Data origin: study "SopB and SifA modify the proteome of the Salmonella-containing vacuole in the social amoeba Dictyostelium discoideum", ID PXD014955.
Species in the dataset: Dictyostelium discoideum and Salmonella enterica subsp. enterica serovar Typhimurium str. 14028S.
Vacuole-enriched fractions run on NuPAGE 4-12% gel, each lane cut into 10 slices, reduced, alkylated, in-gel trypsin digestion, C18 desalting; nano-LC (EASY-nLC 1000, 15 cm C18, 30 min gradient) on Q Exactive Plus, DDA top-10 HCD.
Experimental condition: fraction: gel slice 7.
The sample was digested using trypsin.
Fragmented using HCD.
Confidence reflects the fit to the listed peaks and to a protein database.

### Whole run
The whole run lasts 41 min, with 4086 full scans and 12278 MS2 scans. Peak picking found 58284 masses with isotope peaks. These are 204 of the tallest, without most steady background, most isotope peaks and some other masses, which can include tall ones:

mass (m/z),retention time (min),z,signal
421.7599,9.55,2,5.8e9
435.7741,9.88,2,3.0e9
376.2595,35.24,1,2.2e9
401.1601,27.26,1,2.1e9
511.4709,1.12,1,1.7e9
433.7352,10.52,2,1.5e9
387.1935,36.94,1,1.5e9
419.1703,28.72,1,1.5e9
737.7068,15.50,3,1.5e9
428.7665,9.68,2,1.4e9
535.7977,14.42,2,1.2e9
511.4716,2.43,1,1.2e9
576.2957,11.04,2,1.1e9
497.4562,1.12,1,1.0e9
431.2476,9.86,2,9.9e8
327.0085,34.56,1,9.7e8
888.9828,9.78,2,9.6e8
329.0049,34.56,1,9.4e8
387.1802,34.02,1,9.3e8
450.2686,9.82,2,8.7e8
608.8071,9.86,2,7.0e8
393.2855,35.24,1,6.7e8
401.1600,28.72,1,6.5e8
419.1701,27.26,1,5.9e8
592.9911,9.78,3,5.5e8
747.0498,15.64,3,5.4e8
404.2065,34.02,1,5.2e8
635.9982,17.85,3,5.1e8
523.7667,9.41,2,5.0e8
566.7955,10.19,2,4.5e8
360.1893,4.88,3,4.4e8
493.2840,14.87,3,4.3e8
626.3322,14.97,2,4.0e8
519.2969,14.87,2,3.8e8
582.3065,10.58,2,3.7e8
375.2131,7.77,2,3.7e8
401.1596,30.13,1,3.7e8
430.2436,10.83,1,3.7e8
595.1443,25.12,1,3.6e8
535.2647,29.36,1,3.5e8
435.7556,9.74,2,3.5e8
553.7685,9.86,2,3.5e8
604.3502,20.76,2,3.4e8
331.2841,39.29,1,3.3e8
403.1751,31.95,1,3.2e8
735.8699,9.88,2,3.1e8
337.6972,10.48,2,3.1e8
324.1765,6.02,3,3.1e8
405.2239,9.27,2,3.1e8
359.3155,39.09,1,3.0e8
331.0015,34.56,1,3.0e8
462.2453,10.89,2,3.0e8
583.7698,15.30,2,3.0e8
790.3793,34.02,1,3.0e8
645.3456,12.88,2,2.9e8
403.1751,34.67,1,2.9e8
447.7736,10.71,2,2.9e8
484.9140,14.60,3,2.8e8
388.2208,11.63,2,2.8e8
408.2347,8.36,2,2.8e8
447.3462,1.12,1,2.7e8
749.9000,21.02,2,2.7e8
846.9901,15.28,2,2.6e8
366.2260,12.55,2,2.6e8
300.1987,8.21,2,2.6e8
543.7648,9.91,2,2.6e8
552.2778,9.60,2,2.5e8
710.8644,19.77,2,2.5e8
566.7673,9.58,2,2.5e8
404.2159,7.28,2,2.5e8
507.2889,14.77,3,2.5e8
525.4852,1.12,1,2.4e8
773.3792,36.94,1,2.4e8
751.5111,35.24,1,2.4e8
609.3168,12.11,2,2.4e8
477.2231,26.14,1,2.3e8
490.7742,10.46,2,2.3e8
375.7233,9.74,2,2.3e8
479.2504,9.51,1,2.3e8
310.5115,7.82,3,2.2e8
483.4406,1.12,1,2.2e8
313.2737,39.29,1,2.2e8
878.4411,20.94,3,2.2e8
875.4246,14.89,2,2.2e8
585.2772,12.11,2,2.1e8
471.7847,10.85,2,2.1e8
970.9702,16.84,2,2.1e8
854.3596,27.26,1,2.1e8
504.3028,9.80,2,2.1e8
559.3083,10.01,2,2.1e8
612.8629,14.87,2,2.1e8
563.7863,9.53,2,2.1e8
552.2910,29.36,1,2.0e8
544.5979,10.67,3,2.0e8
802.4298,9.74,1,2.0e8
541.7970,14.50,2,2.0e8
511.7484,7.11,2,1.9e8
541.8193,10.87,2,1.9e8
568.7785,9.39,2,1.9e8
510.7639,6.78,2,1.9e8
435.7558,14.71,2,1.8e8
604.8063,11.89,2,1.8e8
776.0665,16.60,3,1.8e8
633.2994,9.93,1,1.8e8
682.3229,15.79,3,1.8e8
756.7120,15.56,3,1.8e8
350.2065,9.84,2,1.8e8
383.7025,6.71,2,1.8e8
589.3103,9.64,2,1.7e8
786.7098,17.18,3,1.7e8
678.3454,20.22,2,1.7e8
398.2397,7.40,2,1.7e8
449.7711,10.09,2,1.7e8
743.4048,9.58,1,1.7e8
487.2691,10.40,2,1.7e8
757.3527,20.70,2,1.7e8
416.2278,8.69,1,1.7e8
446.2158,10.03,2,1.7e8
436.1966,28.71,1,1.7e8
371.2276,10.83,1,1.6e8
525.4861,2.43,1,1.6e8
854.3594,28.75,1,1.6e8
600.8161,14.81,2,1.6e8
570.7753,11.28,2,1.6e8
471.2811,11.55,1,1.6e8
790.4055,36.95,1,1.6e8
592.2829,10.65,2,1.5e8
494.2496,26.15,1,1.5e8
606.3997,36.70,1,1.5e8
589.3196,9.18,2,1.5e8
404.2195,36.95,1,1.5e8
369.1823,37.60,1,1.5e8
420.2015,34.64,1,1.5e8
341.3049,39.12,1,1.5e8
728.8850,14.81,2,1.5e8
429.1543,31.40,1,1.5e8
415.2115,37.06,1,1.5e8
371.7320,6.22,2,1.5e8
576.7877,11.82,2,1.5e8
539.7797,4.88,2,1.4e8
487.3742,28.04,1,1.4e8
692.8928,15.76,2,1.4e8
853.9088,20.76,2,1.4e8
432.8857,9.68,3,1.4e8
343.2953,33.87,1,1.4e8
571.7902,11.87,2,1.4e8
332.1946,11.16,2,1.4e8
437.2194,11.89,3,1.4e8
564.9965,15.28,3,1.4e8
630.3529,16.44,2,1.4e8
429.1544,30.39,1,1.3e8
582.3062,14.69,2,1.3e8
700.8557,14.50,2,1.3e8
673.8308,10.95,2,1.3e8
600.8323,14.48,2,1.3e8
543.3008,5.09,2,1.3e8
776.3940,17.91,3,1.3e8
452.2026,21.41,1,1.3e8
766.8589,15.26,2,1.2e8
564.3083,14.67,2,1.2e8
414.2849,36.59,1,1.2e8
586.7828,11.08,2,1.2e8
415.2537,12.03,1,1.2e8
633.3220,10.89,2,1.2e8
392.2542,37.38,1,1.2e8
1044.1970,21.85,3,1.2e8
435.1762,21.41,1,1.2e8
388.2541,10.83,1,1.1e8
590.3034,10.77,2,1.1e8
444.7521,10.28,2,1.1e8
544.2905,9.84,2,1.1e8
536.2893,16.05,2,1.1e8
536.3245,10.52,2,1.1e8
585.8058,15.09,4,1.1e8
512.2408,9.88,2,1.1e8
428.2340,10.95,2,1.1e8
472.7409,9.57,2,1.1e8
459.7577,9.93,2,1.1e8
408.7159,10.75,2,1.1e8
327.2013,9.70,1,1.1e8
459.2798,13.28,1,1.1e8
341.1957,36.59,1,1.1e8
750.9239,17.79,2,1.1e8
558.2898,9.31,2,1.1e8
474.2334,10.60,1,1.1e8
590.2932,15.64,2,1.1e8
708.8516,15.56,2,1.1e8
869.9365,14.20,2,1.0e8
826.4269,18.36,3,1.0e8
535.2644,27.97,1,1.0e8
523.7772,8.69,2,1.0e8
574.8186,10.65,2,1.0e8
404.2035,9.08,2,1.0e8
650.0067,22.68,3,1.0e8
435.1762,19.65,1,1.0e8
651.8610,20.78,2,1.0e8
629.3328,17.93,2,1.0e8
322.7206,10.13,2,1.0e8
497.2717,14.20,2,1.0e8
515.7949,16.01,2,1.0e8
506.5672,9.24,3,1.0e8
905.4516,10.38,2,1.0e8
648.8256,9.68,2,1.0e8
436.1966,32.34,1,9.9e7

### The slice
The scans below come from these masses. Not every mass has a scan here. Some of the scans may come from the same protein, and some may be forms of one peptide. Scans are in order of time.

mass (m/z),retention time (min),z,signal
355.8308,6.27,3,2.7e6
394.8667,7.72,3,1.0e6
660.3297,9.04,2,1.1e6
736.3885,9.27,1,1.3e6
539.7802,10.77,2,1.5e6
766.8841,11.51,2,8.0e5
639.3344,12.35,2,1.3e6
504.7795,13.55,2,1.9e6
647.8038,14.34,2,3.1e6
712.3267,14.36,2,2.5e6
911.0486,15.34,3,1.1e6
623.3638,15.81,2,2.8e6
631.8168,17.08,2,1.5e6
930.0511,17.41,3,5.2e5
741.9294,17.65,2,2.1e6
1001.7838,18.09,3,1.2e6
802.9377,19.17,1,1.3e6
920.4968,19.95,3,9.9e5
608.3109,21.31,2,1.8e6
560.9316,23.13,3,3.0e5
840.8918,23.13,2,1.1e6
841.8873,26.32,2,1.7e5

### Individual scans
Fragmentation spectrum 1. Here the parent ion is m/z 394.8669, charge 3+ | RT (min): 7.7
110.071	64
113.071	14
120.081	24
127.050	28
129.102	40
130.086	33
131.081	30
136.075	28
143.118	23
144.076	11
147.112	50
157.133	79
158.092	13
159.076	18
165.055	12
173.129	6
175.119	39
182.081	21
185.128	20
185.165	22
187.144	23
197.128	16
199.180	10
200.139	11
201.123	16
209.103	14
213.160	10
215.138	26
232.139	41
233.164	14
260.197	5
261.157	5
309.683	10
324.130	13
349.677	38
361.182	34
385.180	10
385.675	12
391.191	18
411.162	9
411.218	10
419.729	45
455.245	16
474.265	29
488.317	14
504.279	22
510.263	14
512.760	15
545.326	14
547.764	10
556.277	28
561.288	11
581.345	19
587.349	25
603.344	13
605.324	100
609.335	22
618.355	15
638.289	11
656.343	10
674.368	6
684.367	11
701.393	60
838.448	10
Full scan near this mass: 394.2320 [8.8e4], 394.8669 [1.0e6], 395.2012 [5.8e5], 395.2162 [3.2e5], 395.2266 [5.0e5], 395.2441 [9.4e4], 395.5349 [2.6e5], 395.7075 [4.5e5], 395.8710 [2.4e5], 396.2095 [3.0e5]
Annotation:
y1 +R: 175.119
y2 +G: 232.139
y3 +E: 361.182
y4 +L: 474.265
y5 +L: 587.349
y6 +N: 701.393
y7 +H: 838.448
y7(2+): 419.729
y8(2+) +A: 455.245
y9(2+) +D: 512.760
y10(2+) +S: 556.277
b2 +AS: 159.076
y1-NH3: 158.092
y6-NH3: 684.367
y7-NH3(2+): 411.218
y10-NH3(2+): 547.764
a2: 131.081
int. DAH: 324.130
int. SDAH: 411.162
immonium H: 110.071
Possible sequences:
  ASDAHNLLEGR 0.99
Source protein: Probable quinone oxidoreductase (DDB_G0271884, Q869N7)

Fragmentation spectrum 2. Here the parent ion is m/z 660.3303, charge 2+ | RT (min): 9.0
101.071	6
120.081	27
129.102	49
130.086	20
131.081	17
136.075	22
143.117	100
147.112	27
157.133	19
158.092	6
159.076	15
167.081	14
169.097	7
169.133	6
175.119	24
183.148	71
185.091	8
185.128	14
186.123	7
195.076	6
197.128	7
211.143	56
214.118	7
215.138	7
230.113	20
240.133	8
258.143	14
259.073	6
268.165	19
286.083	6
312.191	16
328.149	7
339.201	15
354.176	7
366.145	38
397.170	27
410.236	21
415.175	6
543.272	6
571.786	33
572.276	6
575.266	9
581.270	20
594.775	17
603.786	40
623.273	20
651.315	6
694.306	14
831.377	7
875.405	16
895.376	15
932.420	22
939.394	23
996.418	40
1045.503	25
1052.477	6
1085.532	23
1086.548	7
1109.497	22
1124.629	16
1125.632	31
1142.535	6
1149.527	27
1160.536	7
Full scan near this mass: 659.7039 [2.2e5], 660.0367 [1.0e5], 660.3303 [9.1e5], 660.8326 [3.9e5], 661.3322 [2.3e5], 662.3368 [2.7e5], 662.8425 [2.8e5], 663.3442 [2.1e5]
Annotation:
y1 +K: 147.112
y5: 694.306
y7 +SN: 895.376
y8 +T: 996.418
y9 +L: 1109.497
y10(2+) +P: 603.786
b2 +IP: 211.143
y1-H2O: 129.102
y1-NH3: 130.086
y2-H2O: 258.143
y7-CH4SO: 831.377
y8-CH4SO: 932.420
y10-CH4SO(2+): 571.786
y10-H2O(2+): 594.775
a2: 183.148
p-H2O(2+): 651.315
int. PLT: 312.191
Possible sequences:
  IPLTSND[Carbamidomethyl]M[Oxidation]VEK 0.70
  something unlisted 0.30
Source protein: Large ribosomal subunit protein uL30 (rpl7, P11874), if the peptide is right

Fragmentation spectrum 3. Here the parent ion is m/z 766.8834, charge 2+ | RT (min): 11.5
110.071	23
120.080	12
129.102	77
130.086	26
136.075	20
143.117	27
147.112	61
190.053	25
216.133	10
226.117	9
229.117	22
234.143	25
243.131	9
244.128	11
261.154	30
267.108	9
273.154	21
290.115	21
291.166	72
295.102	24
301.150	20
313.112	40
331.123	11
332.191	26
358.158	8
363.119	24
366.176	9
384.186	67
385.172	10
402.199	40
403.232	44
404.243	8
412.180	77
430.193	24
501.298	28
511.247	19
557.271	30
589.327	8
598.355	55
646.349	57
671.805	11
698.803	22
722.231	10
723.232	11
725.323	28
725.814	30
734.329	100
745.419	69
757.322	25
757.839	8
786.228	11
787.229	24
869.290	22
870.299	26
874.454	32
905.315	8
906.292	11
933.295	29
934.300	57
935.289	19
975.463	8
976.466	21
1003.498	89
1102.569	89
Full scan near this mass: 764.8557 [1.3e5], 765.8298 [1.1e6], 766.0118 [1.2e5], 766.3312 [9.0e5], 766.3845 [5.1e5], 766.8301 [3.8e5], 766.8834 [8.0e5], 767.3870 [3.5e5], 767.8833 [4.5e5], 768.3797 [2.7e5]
Annotation:
y1 +K: 147.112
y2 +N: 261.154
y3 +A: 332.191
y4 +A: 403.232
y6 +SV: 589.327
y7 +G: 646.349
y8 +V: 745.419
y9 +E: 874.454
y10 +E: 1003.498
y11 +V: 1102.569
b4: 331.123
b5 +V: 430.193
y1-H2O: 129.102
y1-NH3: 130.086
y2-NH3: 244.128
b4-H2O: 313.112
b5-H2O: 412.180
b6-H2O: 511.247
a5: 402.199
int. GSGV: 301.150
int. VEE: 358.158
Possible sequences:
  EGSGVVEEVGSVAANK as its M+1 isotope 0.99
Source protein: Probable quinone oxidoreductase (DDB_G0271884, Q869N7)

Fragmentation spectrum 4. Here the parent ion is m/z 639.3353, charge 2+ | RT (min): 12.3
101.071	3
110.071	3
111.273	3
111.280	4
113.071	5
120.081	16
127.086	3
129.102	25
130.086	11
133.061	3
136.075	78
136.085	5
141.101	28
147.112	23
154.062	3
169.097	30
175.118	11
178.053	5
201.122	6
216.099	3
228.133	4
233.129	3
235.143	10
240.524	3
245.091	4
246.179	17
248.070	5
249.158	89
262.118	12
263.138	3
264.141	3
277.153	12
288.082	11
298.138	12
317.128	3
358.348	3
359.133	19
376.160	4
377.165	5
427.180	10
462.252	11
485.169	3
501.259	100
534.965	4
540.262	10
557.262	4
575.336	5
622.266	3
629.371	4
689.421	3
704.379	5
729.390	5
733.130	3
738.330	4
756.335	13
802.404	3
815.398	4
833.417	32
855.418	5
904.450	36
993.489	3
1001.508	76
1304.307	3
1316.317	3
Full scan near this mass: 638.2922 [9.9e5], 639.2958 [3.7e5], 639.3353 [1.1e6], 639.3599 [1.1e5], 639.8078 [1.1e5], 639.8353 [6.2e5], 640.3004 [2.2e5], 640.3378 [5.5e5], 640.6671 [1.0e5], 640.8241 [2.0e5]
Annotation:
y1 +K: 147.112
y2 +V: 246.179
y4 +SE: 462.252
y5 +L: 575.336
y6 +E: 704.379
y7 +E: 833.417
y8 +A: 904.450
y9 +P: 1001.508
y9(2+): 501.259
b2 +YI: 277.153
y1-H2O: 129.102
y1-NH3: 130.086
a2: 249.158
int. PA-CO: 141.101
int. PA: 169.097
int. LS: 201.122
int. PAE: 298.138
int. PAEE: 427.180
int. PAEEL: 540.262
immonium Y: 136.075
Possible sequences:
  YIPAEELSEVK 0.99
Source protein: Beta-ureidopropionase (pyd3, Q964D8)

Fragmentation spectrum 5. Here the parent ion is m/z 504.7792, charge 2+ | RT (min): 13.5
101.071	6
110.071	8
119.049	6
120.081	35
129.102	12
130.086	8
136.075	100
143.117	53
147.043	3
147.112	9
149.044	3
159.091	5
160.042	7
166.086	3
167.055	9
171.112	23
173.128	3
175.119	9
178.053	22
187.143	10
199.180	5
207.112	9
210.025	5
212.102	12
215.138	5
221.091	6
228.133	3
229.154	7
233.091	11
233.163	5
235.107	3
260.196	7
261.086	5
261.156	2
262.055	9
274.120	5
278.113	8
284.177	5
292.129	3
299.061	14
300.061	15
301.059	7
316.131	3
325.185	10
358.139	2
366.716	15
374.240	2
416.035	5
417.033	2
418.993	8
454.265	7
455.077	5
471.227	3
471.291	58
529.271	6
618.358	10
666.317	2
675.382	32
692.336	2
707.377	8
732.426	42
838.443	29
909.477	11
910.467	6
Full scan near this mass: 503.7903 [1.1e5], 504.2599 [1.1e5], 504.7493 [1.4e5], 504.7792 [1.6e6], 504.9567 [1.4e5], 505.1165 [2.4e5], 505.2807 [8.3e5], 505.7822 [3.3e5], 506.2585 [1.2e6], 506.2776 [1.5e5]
Annotation:
y1 +K: 147.112
y2 +L: 260.196
y3 +N: 374.240
y4 +P: 471.291
y5 +F: 618.358
y6 +G: 675.382
y7 +Y: 838.443
y8 +A: 909.477
b2 +VA: 171.112
y1-H2O: 129.102
y1-NH3: 130.086
y4-NH3: 454.265
a2: 143.117
int. AY-CO: 207.112
int. PN: 212.102
int. YG: 221.091
int. NL: 228.133
int. AY: 235.107
int. AYG: 292.129
int. PNL: 325.185
immonium F: 120.081
immonium Y: 136.075
Possible sequences:
  VAYGFPNLK 0.99
Source protein: Large ribosomal subunit protein uL30 (rpl7, P11874)

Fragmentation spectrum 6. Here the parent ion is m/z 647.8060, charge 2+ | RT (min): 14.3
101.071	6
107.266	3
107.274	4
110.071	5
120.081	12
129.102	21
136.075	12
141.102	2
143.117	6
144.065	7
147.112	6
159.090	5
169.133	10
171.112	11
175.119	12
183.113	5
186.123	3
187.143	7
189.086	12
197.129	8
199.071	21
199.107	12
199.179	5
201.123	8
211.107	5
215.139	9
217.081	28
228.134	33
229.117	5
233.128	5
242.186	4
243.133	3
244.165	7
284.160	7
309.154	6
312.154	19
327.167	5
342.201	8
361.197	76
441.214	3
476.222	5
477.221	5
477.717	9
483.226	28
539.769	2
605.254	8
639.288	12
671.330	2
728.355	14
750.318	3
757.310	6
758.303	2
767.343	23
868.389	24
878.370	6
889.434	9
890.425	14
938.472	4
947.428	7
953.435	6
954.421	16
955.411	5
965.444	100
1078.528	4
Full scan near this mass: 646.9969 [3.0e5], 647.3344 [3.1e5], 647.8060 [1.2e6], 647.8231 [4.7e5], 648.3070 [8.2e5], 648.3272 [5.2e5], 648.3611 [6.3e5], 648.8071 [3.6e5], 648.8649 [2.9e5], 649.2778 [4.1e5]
Annotation:
y1 +R: 175.119
y2 +W: 361.197
y3 +D: 476.222
y4 +Y: 639.288
y5 +Q: 767.343
y6 +T: 868.389
y7 +P: 965.444
y7(2+): 483.226
y8 +L: 1078.528
y8(2+): 539.769
b2 +DT: 217.081
y5-NH3: 750.318
y7-H2O: 947.428
b2-H2O: 199.071
b3-H2O: 312.154
a2: 189.086
int. PT-CO: 171.112
int. TL-CO: 187.143
int. TL-H2O: 197.129
int. PT: 199.107
int. TL: 215.139
int. PTQ-H2O: 309.154
int. PTQ: 327.167
int. PTQYD: 605.254
immonium Q: 101.071
immonium Y: 136.075
immonium W: 159.090
Possible sequences:
  DTLPTQYDWR 0.99
Source protein: cathepsin X (DDB_G0280187, Q54VR1)

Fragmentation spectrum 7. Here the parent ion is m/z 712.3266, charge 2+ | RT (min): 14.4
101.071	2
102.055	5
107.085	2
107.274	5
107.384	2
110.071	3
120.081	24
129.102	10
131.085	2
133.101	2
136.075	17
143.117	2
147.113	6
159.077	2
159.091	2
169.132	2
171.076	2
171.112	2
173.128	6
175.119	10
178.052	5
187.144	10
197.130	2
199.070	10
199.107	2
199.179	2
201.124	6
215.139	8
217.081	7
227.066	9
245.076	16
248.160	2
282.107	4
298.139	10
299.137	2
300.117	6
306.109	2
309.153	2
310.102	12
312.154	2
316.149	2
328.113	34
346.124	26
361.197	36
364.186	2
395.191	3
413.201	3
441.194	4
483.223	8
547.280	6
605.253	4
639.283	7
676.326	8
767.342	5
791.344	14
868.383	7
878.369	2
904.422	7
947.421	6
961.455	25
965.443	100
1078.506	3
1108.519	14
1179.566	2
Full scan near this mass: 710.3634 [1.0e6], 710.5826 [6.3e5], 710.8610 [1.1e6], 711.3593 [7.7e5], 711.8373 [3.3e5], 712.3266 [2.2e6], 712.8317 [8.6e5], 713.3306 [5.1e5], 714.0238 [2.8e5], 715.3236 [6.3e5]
Relative to scan 6, this peptide measures about 129.04 Da heavier. The two peak together, so the shorter may have broken off the longer in the ion source. Recurring here: that scan's y1, y2, y4, y5, y6, y7 and y7(2+). Moved by the same mass: scan 6's b2 to 346.124 (b3 here).
Annotation:
y1 +R: 175.119
y2 +W: 361.197
y4 +YD: 639.283
y5 +Q: 767.342
y6 +T: 868.383
y7 +P: 965.443
y7(2+): 483.223
y9 +TL: 1179.566
b2 +ED: 245.076
b3 +T: 346.124
y7-H2O: 947.421
b2-H2O: 227.066
b3-H2O: 328.113
b4-H2O: 441.194
a1: 102.055
a2: 217.081
int. PT-CO: 171.112
int. TL-CO: 187.144
int. PT: 199.107
int. TL: 215.139
int. PTQYD: 605.253
immonium Q: 101.071
immonium Y: 136.075
immonium W: 159.091
Possible sequences:
  EDTLPTQYDWR 0.99
Source protein: cathepsin X (DDB_G0280187, Q54VR1)

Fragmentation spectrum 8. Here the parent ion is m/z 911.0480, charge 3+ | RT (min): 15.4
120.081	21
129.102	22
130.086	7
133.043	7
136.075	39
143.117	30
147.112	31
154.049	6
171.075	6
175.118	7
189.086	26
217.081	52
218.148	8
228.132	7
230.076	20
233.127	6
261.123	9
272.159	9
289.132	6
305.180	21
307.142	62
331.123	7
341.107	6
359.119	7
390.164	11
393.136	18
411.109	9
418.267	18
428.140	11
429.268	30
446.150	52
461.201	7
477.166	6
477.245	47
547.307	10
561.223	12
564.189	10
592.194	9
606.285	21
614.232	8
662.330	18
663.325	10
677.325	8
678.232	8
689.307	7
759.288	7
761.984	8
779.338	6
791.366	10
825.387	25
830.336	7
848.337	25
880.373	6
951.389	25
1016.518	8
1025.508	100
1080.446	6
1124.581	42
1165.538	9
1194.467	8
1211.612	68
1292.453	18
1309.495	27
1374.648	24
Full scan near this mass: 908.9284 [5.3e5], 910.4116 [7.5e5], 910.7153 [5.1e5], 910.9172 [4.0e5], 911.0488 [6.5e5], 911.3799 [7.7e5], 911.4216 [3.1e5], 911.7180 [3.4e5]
Annotation:
y1 +K: 147.112
y2 +C[Carbamidomethyl]: 307.142
y4 +GI: 477.245
y5 +E: 606.285
y6 +A: 677.325
y7 +N: 791.366
y8 +C[Carbamidomethyl]: 951.389
y9 +E: 1080.446
y10 +N: 1194.467
y11 +D: 1309.495
b3 +GIT: 272.159
b8: 848.337
y1-H2O: 129.102
y1-NH3: 130.086
y2-H2O: 289.132
y11-NH3: 1292.453
b7-H2O: 759.288
b8-H2O: 830.336
a2: 143.117
int. DNE-H2O: 341.107
int. DNE: 359.119
int. PYE: 390.164
int. APYE: 461.201
int. PYEAID: 689.307
immonium C(cam): 133.043
immonium Y: 136.075
Possible sequences:
  GITDETC[Carbamidomethyl]APYEAIDNEC[Carbamidomethyl]NAEGIC[Carbamidomethyl]K as its M+1 isotope 0.99
Source protein: cathepsin X (DDB_G0280187, Q54VR1)

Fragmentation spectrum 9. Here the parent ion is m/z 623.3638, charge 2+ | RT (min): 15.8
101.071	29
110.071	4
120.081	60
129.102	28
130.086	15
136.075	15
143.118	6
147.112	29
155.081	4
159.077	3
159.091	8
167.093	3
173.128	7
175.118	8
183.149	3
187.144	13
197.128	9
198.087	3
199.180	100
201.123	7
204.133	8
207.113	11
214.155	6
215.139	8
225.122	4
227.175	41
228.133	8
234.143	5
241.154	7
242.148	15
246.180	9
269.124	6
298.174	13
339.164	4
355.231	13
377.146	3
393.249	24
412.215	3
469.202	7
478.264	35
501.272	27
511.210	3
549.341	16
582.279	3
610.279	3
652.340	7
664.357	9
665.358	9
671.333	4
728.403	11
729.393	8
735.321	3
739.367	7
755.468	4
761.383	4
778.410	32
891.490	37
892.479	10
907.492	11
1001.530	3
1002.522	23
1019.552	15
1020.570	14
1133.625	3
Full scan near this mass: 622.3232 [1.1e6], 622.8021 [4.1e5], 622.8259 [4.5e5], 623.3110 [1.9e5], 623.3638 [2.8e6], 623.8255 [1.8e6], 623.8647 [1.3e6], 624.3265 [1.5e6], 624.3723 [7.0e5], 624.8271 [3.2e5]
Annotation:
y1 +K: 147.112
y2 +V: 246.180
y3 +F: 393.249
y5 +GV: 549.341
y6 +N[Deamidated]: 664.357
y7 +N: 778.410
y8 +L: 891.490
y9 +Q: 1019.552
b2 +LL: 227.175
b3 +Q: 355.231
y1-H2O: 129.102
y1-NH3: 130.086
y7-NH3: 761.383
y9-NH3: 1002.522
a2: 199.180
int. LQ-CO: 214.155
int. LN: 228.133
int. LQ: 242.148
immonium Q: 101.071
immonium F: 120.081
Possible sequences:
  LLQLNN[Deamidated]GVFVK 0.98
Source protein: Large ribosomal subunit protein uL30 (rpl7, P11874)

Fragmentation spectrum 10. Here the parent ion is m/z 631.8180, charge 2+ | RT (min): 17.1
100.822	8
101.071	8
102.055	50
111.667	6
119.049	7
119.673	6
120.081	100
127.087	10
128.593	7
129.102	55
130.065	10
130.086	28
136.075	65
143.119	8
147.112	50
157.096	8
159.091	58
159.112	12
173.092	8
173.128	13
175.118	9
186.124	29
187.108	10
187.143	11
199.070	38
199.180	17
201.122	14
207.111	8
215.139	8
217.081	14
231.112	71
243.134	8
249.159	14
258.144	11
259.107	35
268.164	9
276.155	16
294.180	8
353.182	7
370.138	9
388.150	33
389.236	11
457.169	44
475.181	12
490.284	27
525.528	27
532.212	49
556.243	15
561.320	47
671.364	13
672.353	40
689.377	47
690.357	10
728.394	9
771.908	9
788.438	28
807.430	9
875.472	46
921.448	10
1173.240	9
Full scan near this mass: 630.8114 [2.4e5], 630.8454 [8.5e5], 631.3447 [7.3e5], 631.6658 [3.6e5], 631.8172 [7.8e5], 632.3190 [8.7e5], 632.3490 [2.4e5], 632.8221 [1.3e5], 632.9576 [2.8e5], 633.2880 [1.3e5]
Annotation:
y1 +K: 147.112
y2 +E: 276.155
y3 +L: 389.236
y4 +T: 490.284
y5 +A: 561.320
y6 +Q: 689.377
y7 +V: 788.438
y8 +S: 875.472
b2 +[Gln->pyro-Glu]-QF: 259.107
b3 +E: 388.150
b4 +S: 475.181
y1-H2O: 129.102
y1-NH3: 130.086
y2-H2O: 258.144
y6-H2O: 671.364
y6-NH3: 672.353
b3-H2O: 370.138
b4-H2O: 457.169
b5-H2O: 556.243
a2: 231.112
int. SV-CO: 159.112
int. AT: 173.092
int. SV: 187.108
int. TL-CO: 187.143
int. ES-H2O: 199.070
int. TL: 215.139
int. ES: 217.081
int. LE: 243.134
immonium Q: 101.071
immonium E: 102.055
immonium F: 120.081
Possible sequences:
  [Gln->pyro-Glu]-QFESVQATLEK 0.99
Source protein: Beta-ureidopropionase (pyd3, Q964D8)

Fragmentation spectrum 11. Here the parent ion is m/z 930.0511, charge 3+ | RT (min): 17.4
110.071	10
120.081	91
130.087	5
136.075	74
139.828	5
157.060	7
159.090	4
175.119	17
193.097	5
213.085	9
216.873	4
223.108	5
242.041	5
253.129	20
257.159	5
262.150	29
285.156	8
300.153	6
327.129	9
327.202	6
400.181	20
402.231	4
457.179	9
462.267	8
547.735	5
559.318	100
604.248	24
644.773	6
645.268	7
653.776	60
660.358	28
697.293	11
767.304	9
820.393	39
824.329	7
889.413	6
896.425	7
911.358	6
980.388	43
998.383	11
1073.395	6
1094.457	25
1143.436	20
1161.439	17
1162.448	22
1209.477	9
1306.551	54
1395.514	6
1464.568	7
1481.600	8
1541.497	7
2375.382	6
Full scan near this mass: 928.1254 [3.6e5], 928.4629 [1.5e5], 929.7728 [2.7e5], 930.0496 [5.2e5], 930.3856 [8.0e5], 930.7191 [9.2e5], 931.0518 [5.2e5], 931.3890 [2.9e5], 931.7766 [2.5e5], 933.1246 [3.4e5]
Annotation:
y1 +R: 175.119
y2 +S: 262.150
y4 +SL: 462.267
y5 +P: 559.318
y6 +T: 660.358
y7 +C[Carbamidomethyl]: 820.393
y9 +NC[Carbamidomethyl]: 1094.457
y9(2+): 547.735
y10 +D: 1209.477
y11 +P: 1306.551
y11(2+): 653.776
y12(2+) +S: 697.293
b4: 457.179
b5 +F: 604.248
b6 +Y: 767.304
b7 +G: 824.329
b8 +S: 911.358
b9 +S: 998.383
b10 +Y: 1161.439
y11-H2O(2+): 644.773
y11-NH3(2+): 645.268
b9-H2O: 980.388
b10-H2O: 1143.436
b13-H2O: 1464.568
int. PD: 213.085
int. PDN: 327.129
immonium H: 110.071
immonium F: 120.081
immonium Y: 136.075
b10+i: 1162.448
Possible sequences:
  DFGHFYGSSYFSSPDNC[Carbamidomethyl]C[Carbamidomethyl]TPSLSR 0.99
Source protein: Beta-ureidopropionase (pyd3, Q964D8)

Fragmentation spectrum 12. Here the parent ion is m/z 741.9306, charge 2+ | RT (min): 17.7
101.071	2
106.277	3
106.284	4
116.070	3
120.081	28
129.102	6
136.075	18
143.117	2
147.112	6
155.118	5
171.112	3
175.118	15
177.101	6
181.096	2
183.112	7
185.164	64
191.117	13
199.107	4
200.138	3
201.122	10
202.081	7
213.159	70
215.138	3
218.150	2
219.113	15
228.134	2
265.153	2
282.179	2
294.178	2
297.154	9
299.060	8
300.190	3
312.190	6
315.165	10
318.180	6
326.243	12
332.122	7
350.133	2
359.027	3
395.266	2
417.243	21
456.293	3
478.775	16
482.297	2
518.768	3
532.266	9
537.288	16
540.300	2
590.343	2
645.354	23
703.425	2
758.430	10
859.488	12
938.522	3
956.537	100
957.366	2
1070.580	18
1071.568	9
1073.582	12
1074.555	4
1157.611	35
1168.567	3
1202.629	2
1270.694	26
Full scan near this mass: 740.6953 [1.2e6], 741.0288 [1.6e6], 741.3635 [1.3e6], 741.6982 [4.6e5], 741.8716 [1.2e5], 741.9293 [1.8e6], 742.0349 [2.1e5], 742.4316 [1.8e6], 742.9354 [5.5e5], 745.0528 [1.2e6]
Annotation:
y1 +R: 175.118
y3 +LE: 417.243
y4 +D: 532.266
y5 +I: 645.354
y6 +I: 758.430
y7 +T: 859.488
y8 +P: 956.537
y8(2+): 478.775
y9 +N: 1070.580
y10 +S: 1157.611
y11 +L: 1270.694
b2 +LV: 213.159
b3 +L: 326.243
y8-H2O: 938.522
b4-H2O: 395.266
a2: 185.164
int. PT-CO: 171.112
int. PT-H2O: 181.096
int. LS-H2O: 183.112
int. PT: 199.107
int. LS: 201.122
int. SN: 202.081
int. TI: 215.138
int. VLS-H2O: 282.179
int. PTI-H2O: 294.178
int. LSN-H2O: 297.154
int. VLS: 300.190
int. PTI: 312.190
int. LSN: 315.165
int. PTIID: 540.300
Possible sequences:
  LVLSNPTIIDLER 0.99
Source protein: Probable quinone oxidoreductase (DDB_G0271884, Q869N7)

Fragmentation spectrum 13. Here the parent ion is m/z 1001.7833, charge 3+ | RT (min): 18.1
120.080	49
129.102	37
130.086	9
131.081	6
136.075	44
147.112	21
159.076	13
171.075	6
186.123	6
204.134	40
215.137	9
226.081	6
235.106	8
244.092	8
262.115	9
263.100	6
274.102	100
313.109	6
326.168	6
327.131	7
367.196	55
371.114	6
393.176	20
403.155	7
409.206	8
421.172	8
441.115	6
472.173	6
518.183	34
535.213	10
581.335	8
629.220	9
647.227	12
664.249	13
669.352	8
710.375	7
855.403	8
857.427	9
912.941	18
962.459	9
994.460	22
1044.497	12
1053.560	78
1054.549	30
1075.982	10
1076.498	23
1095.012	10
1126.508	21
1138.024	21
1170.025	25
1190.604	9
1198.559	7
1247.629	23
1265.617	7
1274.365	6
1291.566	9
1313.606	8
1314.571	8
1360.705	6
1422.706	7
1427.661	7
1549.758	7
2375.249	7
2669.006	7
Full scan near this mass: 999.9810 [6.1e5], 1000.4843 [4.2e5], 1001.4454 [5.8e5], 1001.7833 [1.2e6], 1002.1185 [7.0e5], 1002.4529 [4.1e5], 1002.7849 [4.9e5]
Annotation:
y1 +K: 147.112
y2 +G: 204.134
y3 +Y: 367.196
y5 +TI: 581.335
y6 +E: 710.375
y7 +F: 857.427
y9 +PV: 1053.560
y10 +H: 1190.604
y11 +G: 1247.629
y12 +L: 1360.705
y16(2+): 912.941
y17(2+) +Y: 994.460
y22(2+): 1291.566
b2 +TG: 159.076
b3 +D: 274.102
b4 +F: 421.172
b5 +N: 535.213
b6 +E: 664.249
y1-H2O: 129.102
y1-NH3: 130.086
y2-H2O: 186.123
b4-H2O: 403.155
b5-NH3: 518.183
b6-NH3: 647.227
a2: 131.081
a4: 393.176
int. TL: 215.137
int. NE-H2O: 226.081
int. DF-CO: 235.106
int. NE: 244.092
int. FN: 262.115
int. DF: 263.100
int. YY: 327.131
immonium F: 120.080
immonium Y: 136.075
Possible sequences:
  TGDFNESTYYM[Oxidation]ESTLGHPVFETIYGK as its M+1 isotope 0.99
Source protein: Beta-ureidopropionase (pyd3, Q964D8)

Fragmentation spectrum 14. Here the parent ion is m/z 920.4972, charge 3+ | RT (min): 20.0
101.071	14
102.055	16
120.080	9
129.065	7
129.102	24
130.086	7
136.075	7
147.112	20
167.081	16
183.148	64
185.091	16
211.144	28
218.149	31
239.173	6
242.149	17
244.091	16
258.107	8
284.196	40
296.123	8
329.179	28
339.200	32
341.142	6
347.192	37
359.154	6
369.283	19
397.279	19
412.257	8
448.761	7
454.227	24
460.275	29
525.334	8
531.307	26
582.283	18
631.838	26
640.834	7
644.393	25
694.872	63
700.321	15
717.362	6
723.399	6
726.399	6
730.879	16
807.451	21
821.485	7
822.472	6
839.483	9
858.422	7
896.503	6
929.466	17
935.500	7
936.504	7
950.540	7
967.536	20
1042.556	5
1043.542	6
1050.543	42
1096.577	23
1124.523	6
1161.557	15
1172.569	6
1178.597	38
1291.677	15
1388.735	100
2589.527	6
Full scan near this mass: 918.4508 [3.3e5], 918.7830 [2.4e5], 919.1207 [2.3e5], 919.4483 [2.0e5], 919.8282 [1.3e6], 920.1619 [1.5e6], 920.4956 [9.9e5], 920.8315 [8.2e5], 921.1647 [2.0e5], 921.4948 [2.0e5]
Annotation:
y1 +K: 147.112
y2 +A: 218.149
y3 +E: 347.192
y4 +I: 460.275
y5 +A: 531.307
y6 +L: 644.393
y7 +Y: 807.451
y9 +DQ: 1050.543
y10 +Q: 1178.597
y11 +I: 1291.677
y12 +P: 1388.735
y12(2+): 694.872
b3 +LGI: 284.196
b4 +I: 397.279
b5 +Q: 525.334
b8 +NSI: 839.483
b9 +G: 896.503
y1-H2O: 129.102
y1-NH3: 130.086
y3-H2O: 329.179
y10-NH3: 1161.557
y22-NH3(2+): 1172.569
b8-H2O: 821.485
b8-NH3: 822.472
a4: 369.283
int. GA: 129.065
int. PI-CO: 183.148
int. PI: 211.144
int. IQ: 242.149
int. QD: 244.091
int. GAE: 258.107
int. PIQ: 339.200
int. GAET: 359.154
int. PIQD: 454.227
int. PIQDQ: 582.283
immonium Q: 101.071
immonium E: 102.055
immonium Y: 136.075
Possible sequences:
  LGIIQNSIGAETTAPIQDQYLAIEAK as its M+2 isotope 0.99
Source protein: Beta-ureidopropionase (pyd3, Q964D8)

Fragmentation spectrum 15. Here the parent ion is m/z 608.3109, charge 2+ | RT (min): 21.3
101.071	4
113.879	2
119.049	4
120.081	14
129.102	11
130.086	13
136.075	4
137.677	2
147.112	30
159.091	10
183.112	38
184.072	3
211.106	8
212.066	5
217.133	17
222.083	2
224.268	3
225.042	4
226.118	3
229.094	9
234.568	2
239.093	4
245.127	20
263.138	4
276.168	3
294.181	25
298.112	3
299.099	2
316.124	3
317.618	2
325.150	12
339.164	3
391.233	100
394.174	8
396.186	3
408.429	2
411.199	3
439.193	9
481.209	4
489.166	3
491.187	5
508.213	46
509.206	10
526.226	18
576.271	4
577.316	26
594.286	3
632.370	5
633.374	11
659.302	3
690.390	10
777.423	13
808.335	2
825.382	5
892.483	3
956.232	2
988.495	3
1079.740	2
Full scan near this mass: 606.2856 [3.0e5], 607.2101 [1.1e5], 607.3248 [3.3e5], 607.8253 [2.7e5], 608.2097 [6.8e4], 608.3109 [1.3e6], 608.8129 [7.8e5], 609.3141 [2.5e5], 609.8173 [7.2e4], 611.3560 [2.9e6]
Annotation:
y1 +K: 147.112
y2 +F: 294.181
y3 +P: 391.233
y4 +W: 577.316
y5 +L: 690.390
y6 +S: 777.423
b2 +[Gln->pyro-Glu]-QV: 211.106
b3 +N: 325.150
b4 +N: 439.193
b5 +S: 526.226
b7 +LW: 825.382
y1-H2O: 129.102
y1-NH3: 130.086
y2-H2O: 276.168
y8-NH3: 988.495
b5-H2O: 508.213
b5-NH3: 509.206
a2: 183.112
a4: 411.199
int. PF-CO: 217.133
int. NN: 229.094
int. PF: 245.127
int. NNS-H2O: 298.112
int. NNS: 316.124
immonium Q: 101.071
immonium F: 120.081
immonium W: 159.091
Possible sequences:
  [Gln->pyro-Glu]-QVNNSLWPFK 0.99
Source protein: Large ribosomal subunit protein uL30 (rpl7, P11874)

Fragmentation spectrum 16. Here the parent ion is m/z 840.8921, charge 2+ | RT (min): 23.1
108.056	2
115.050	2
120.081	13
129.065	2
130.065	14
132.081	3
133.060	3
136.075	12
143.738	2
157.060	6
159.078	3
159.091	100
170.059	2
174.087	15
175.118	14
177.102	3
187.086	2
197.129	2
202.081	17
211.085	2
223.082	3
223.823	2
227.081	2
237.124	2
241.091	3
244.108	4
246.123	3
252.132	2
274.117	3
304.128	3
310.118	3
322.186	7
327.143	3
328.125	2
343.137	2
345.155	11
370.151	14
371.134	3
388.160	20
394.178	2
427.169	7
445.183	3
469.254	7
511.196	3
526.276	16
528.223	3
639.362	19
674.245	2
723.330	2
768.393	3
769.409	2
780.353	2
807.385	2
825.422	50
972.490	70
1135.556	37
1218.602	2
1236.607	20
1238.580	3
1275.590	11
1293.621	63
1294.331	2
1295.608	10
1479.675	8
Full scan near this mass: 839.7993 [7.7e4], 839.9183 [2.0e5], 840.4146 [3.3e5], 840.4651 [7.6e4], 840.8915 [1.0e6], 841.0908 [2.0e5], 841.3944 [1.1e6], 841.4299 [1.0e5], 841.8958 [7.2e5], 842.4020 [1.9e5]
Annotation:
y1 +R: 175.118
y2 +F: 322.186
y3 +F: 469.254
y4 +G: 526.276
y5 +L: 639.362
y7 +GE: 825.422
y8 +F: 972.490
y9 +Y: 1135.556
y10 +T: 1236.607
y11 +G: 1293.621
b2 +NS: 202.081
b3 +W: 388.160
b4 +G: 445.183
b3-H2O: 370.151
b3-NH3: 371.134
b4-H2O: 427.169
b5-H2O: 528.223
a2: 174.087
int. WG: 244.108
int. SW-CO: 246.123
int. SW: 274.117
int. WGT-H2O: 327.143
int. WGT: 345.155
immonium F: 120.081
immonium Y: 136.075
immonium W: 159.091
Possible sequences:
  NSWGTYFGELGFFR 0.99
Source protein: cathepsin X (DDB_G0280187, Q54VR1)

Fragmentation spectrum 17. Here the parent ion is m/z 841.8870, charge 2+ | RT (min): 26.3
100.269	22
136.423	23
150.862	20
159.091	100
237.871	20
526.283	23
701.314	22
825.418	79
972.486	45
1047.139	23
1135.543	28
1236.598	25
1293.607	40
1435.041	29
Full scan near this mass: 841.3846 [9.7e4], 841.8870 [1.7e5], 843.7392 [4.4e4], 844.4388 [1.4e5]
Annotation:
y4: 526.283
y7 +GEL: 825.418
y8 +F: 972.486
y9 +Y: 1135.543
y10 +T: 1236.598
y11 +G: 1293.607
immonium W: 159.091
Possible sequences:
  N[Deamidated]SWGTYFGELGFFR as its M+1 isotope 0.90
Source protein: cathepsin X (DDB_G0280187, Q54VR1)

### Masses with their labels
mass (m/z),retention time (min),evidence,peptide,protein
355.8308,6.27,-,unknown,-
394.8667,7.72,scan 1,ASDAHNLLEGR,Probable quinone oxidoreductase (Q869N7)
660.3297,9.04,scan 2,IPLTSND[Carbamidomethyl]M[Oxidation]VEK (uncertain),"rpl7, if the peptide is right"
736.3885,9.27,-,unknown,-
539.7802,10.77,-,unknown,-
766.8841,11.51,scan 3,EGSGVVEEVGSVAANK as its M+1 isotope,Probable quinone oxidoreductase (Q869N7)
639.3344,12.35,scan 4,YIPAEELSEVK,pyd3
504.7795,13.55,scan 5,VAYGFPNLK,rpl7
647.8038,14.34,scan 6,DTLPTQYDWR,cathepsin X (Q54VR1)
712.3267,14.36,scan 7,EDTLPTQYDWR,cathepsin X (Q54VR1)
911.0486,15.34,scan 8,GITDETC[Carbamidomethyl]APYEAIDNEC[Carbamidomethyl]NAEGIC[Carbamidomethyl]K as its M+1 isotope,cathepsin X (Q54VR1)
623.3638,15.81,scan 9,LLQLNN[Deamidated]GVFVK,rpl7
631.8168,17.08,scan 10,[Gln->pyro-Glu]-QFESVQATLEK,pyd3
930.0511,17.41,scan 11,DFGHFYGSSYFSSPDNC[Carbamidomethyl]C[Carbamidomethyl]TPSLSR,pyd3
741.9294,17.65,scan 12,LVLSNPTIIDLER,Probable quinone oxidoreductase (Q869N7)
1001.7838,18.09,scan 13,TGDFNESTYYM[Oxidation]ESTLGHPVFETIYGK as its M+1 isotope,pyd3
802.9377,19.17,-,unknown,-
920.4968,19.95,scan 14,LGIIQNSIGAETTAPIQDQYLAIEAK as its M+2 isotope,pyd3
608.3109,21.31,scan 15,[Gln->pyro-Glu]-QVNNSLWPFK,rpl7
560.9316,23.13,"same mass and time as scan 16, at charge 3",NSWGTYFGELGFFR,cathepsin X (Q54VR1)
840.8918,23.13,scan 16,NSWGTYFGELGFFR,cathepsin X (Q54VR1)
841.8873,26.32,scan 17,N[Deamidated]SWGTYFGELGFFR as its M+1 isotope,cathepsin X (Q54VR1)

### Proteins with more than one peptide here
- Scans 1, 3 and 12: 3 peptides of Probable quinone oxidoreductase (DDB_G0271884, Q869N7). These scans cover residues 64-79 and 295-318 of its 331 residues.
- Scans 4, 10, 11, 13 and 14: 5 peptides of Beta-ureidopropionase (pyd3, Q964D8). These scans cover residues 4-25, 77-102, 205-230 and 312-335 of its 391 residues.
- Scans 5, 9 and 15: 3 peptides of Large ribosomal subunit protein uL30 (rpl7, P11874). These scans cover residues 112-122, 138-146 and 201-210 of its 246 residues. Scan 2 may belong here too.
- Scans 6, 7, 8, 16 and 17: 4 peptides of cathepsin X (DDB_G0280187, Q54VR1). These scans cover residues 46-56, 136-159 and 255-268 of its 291 residues.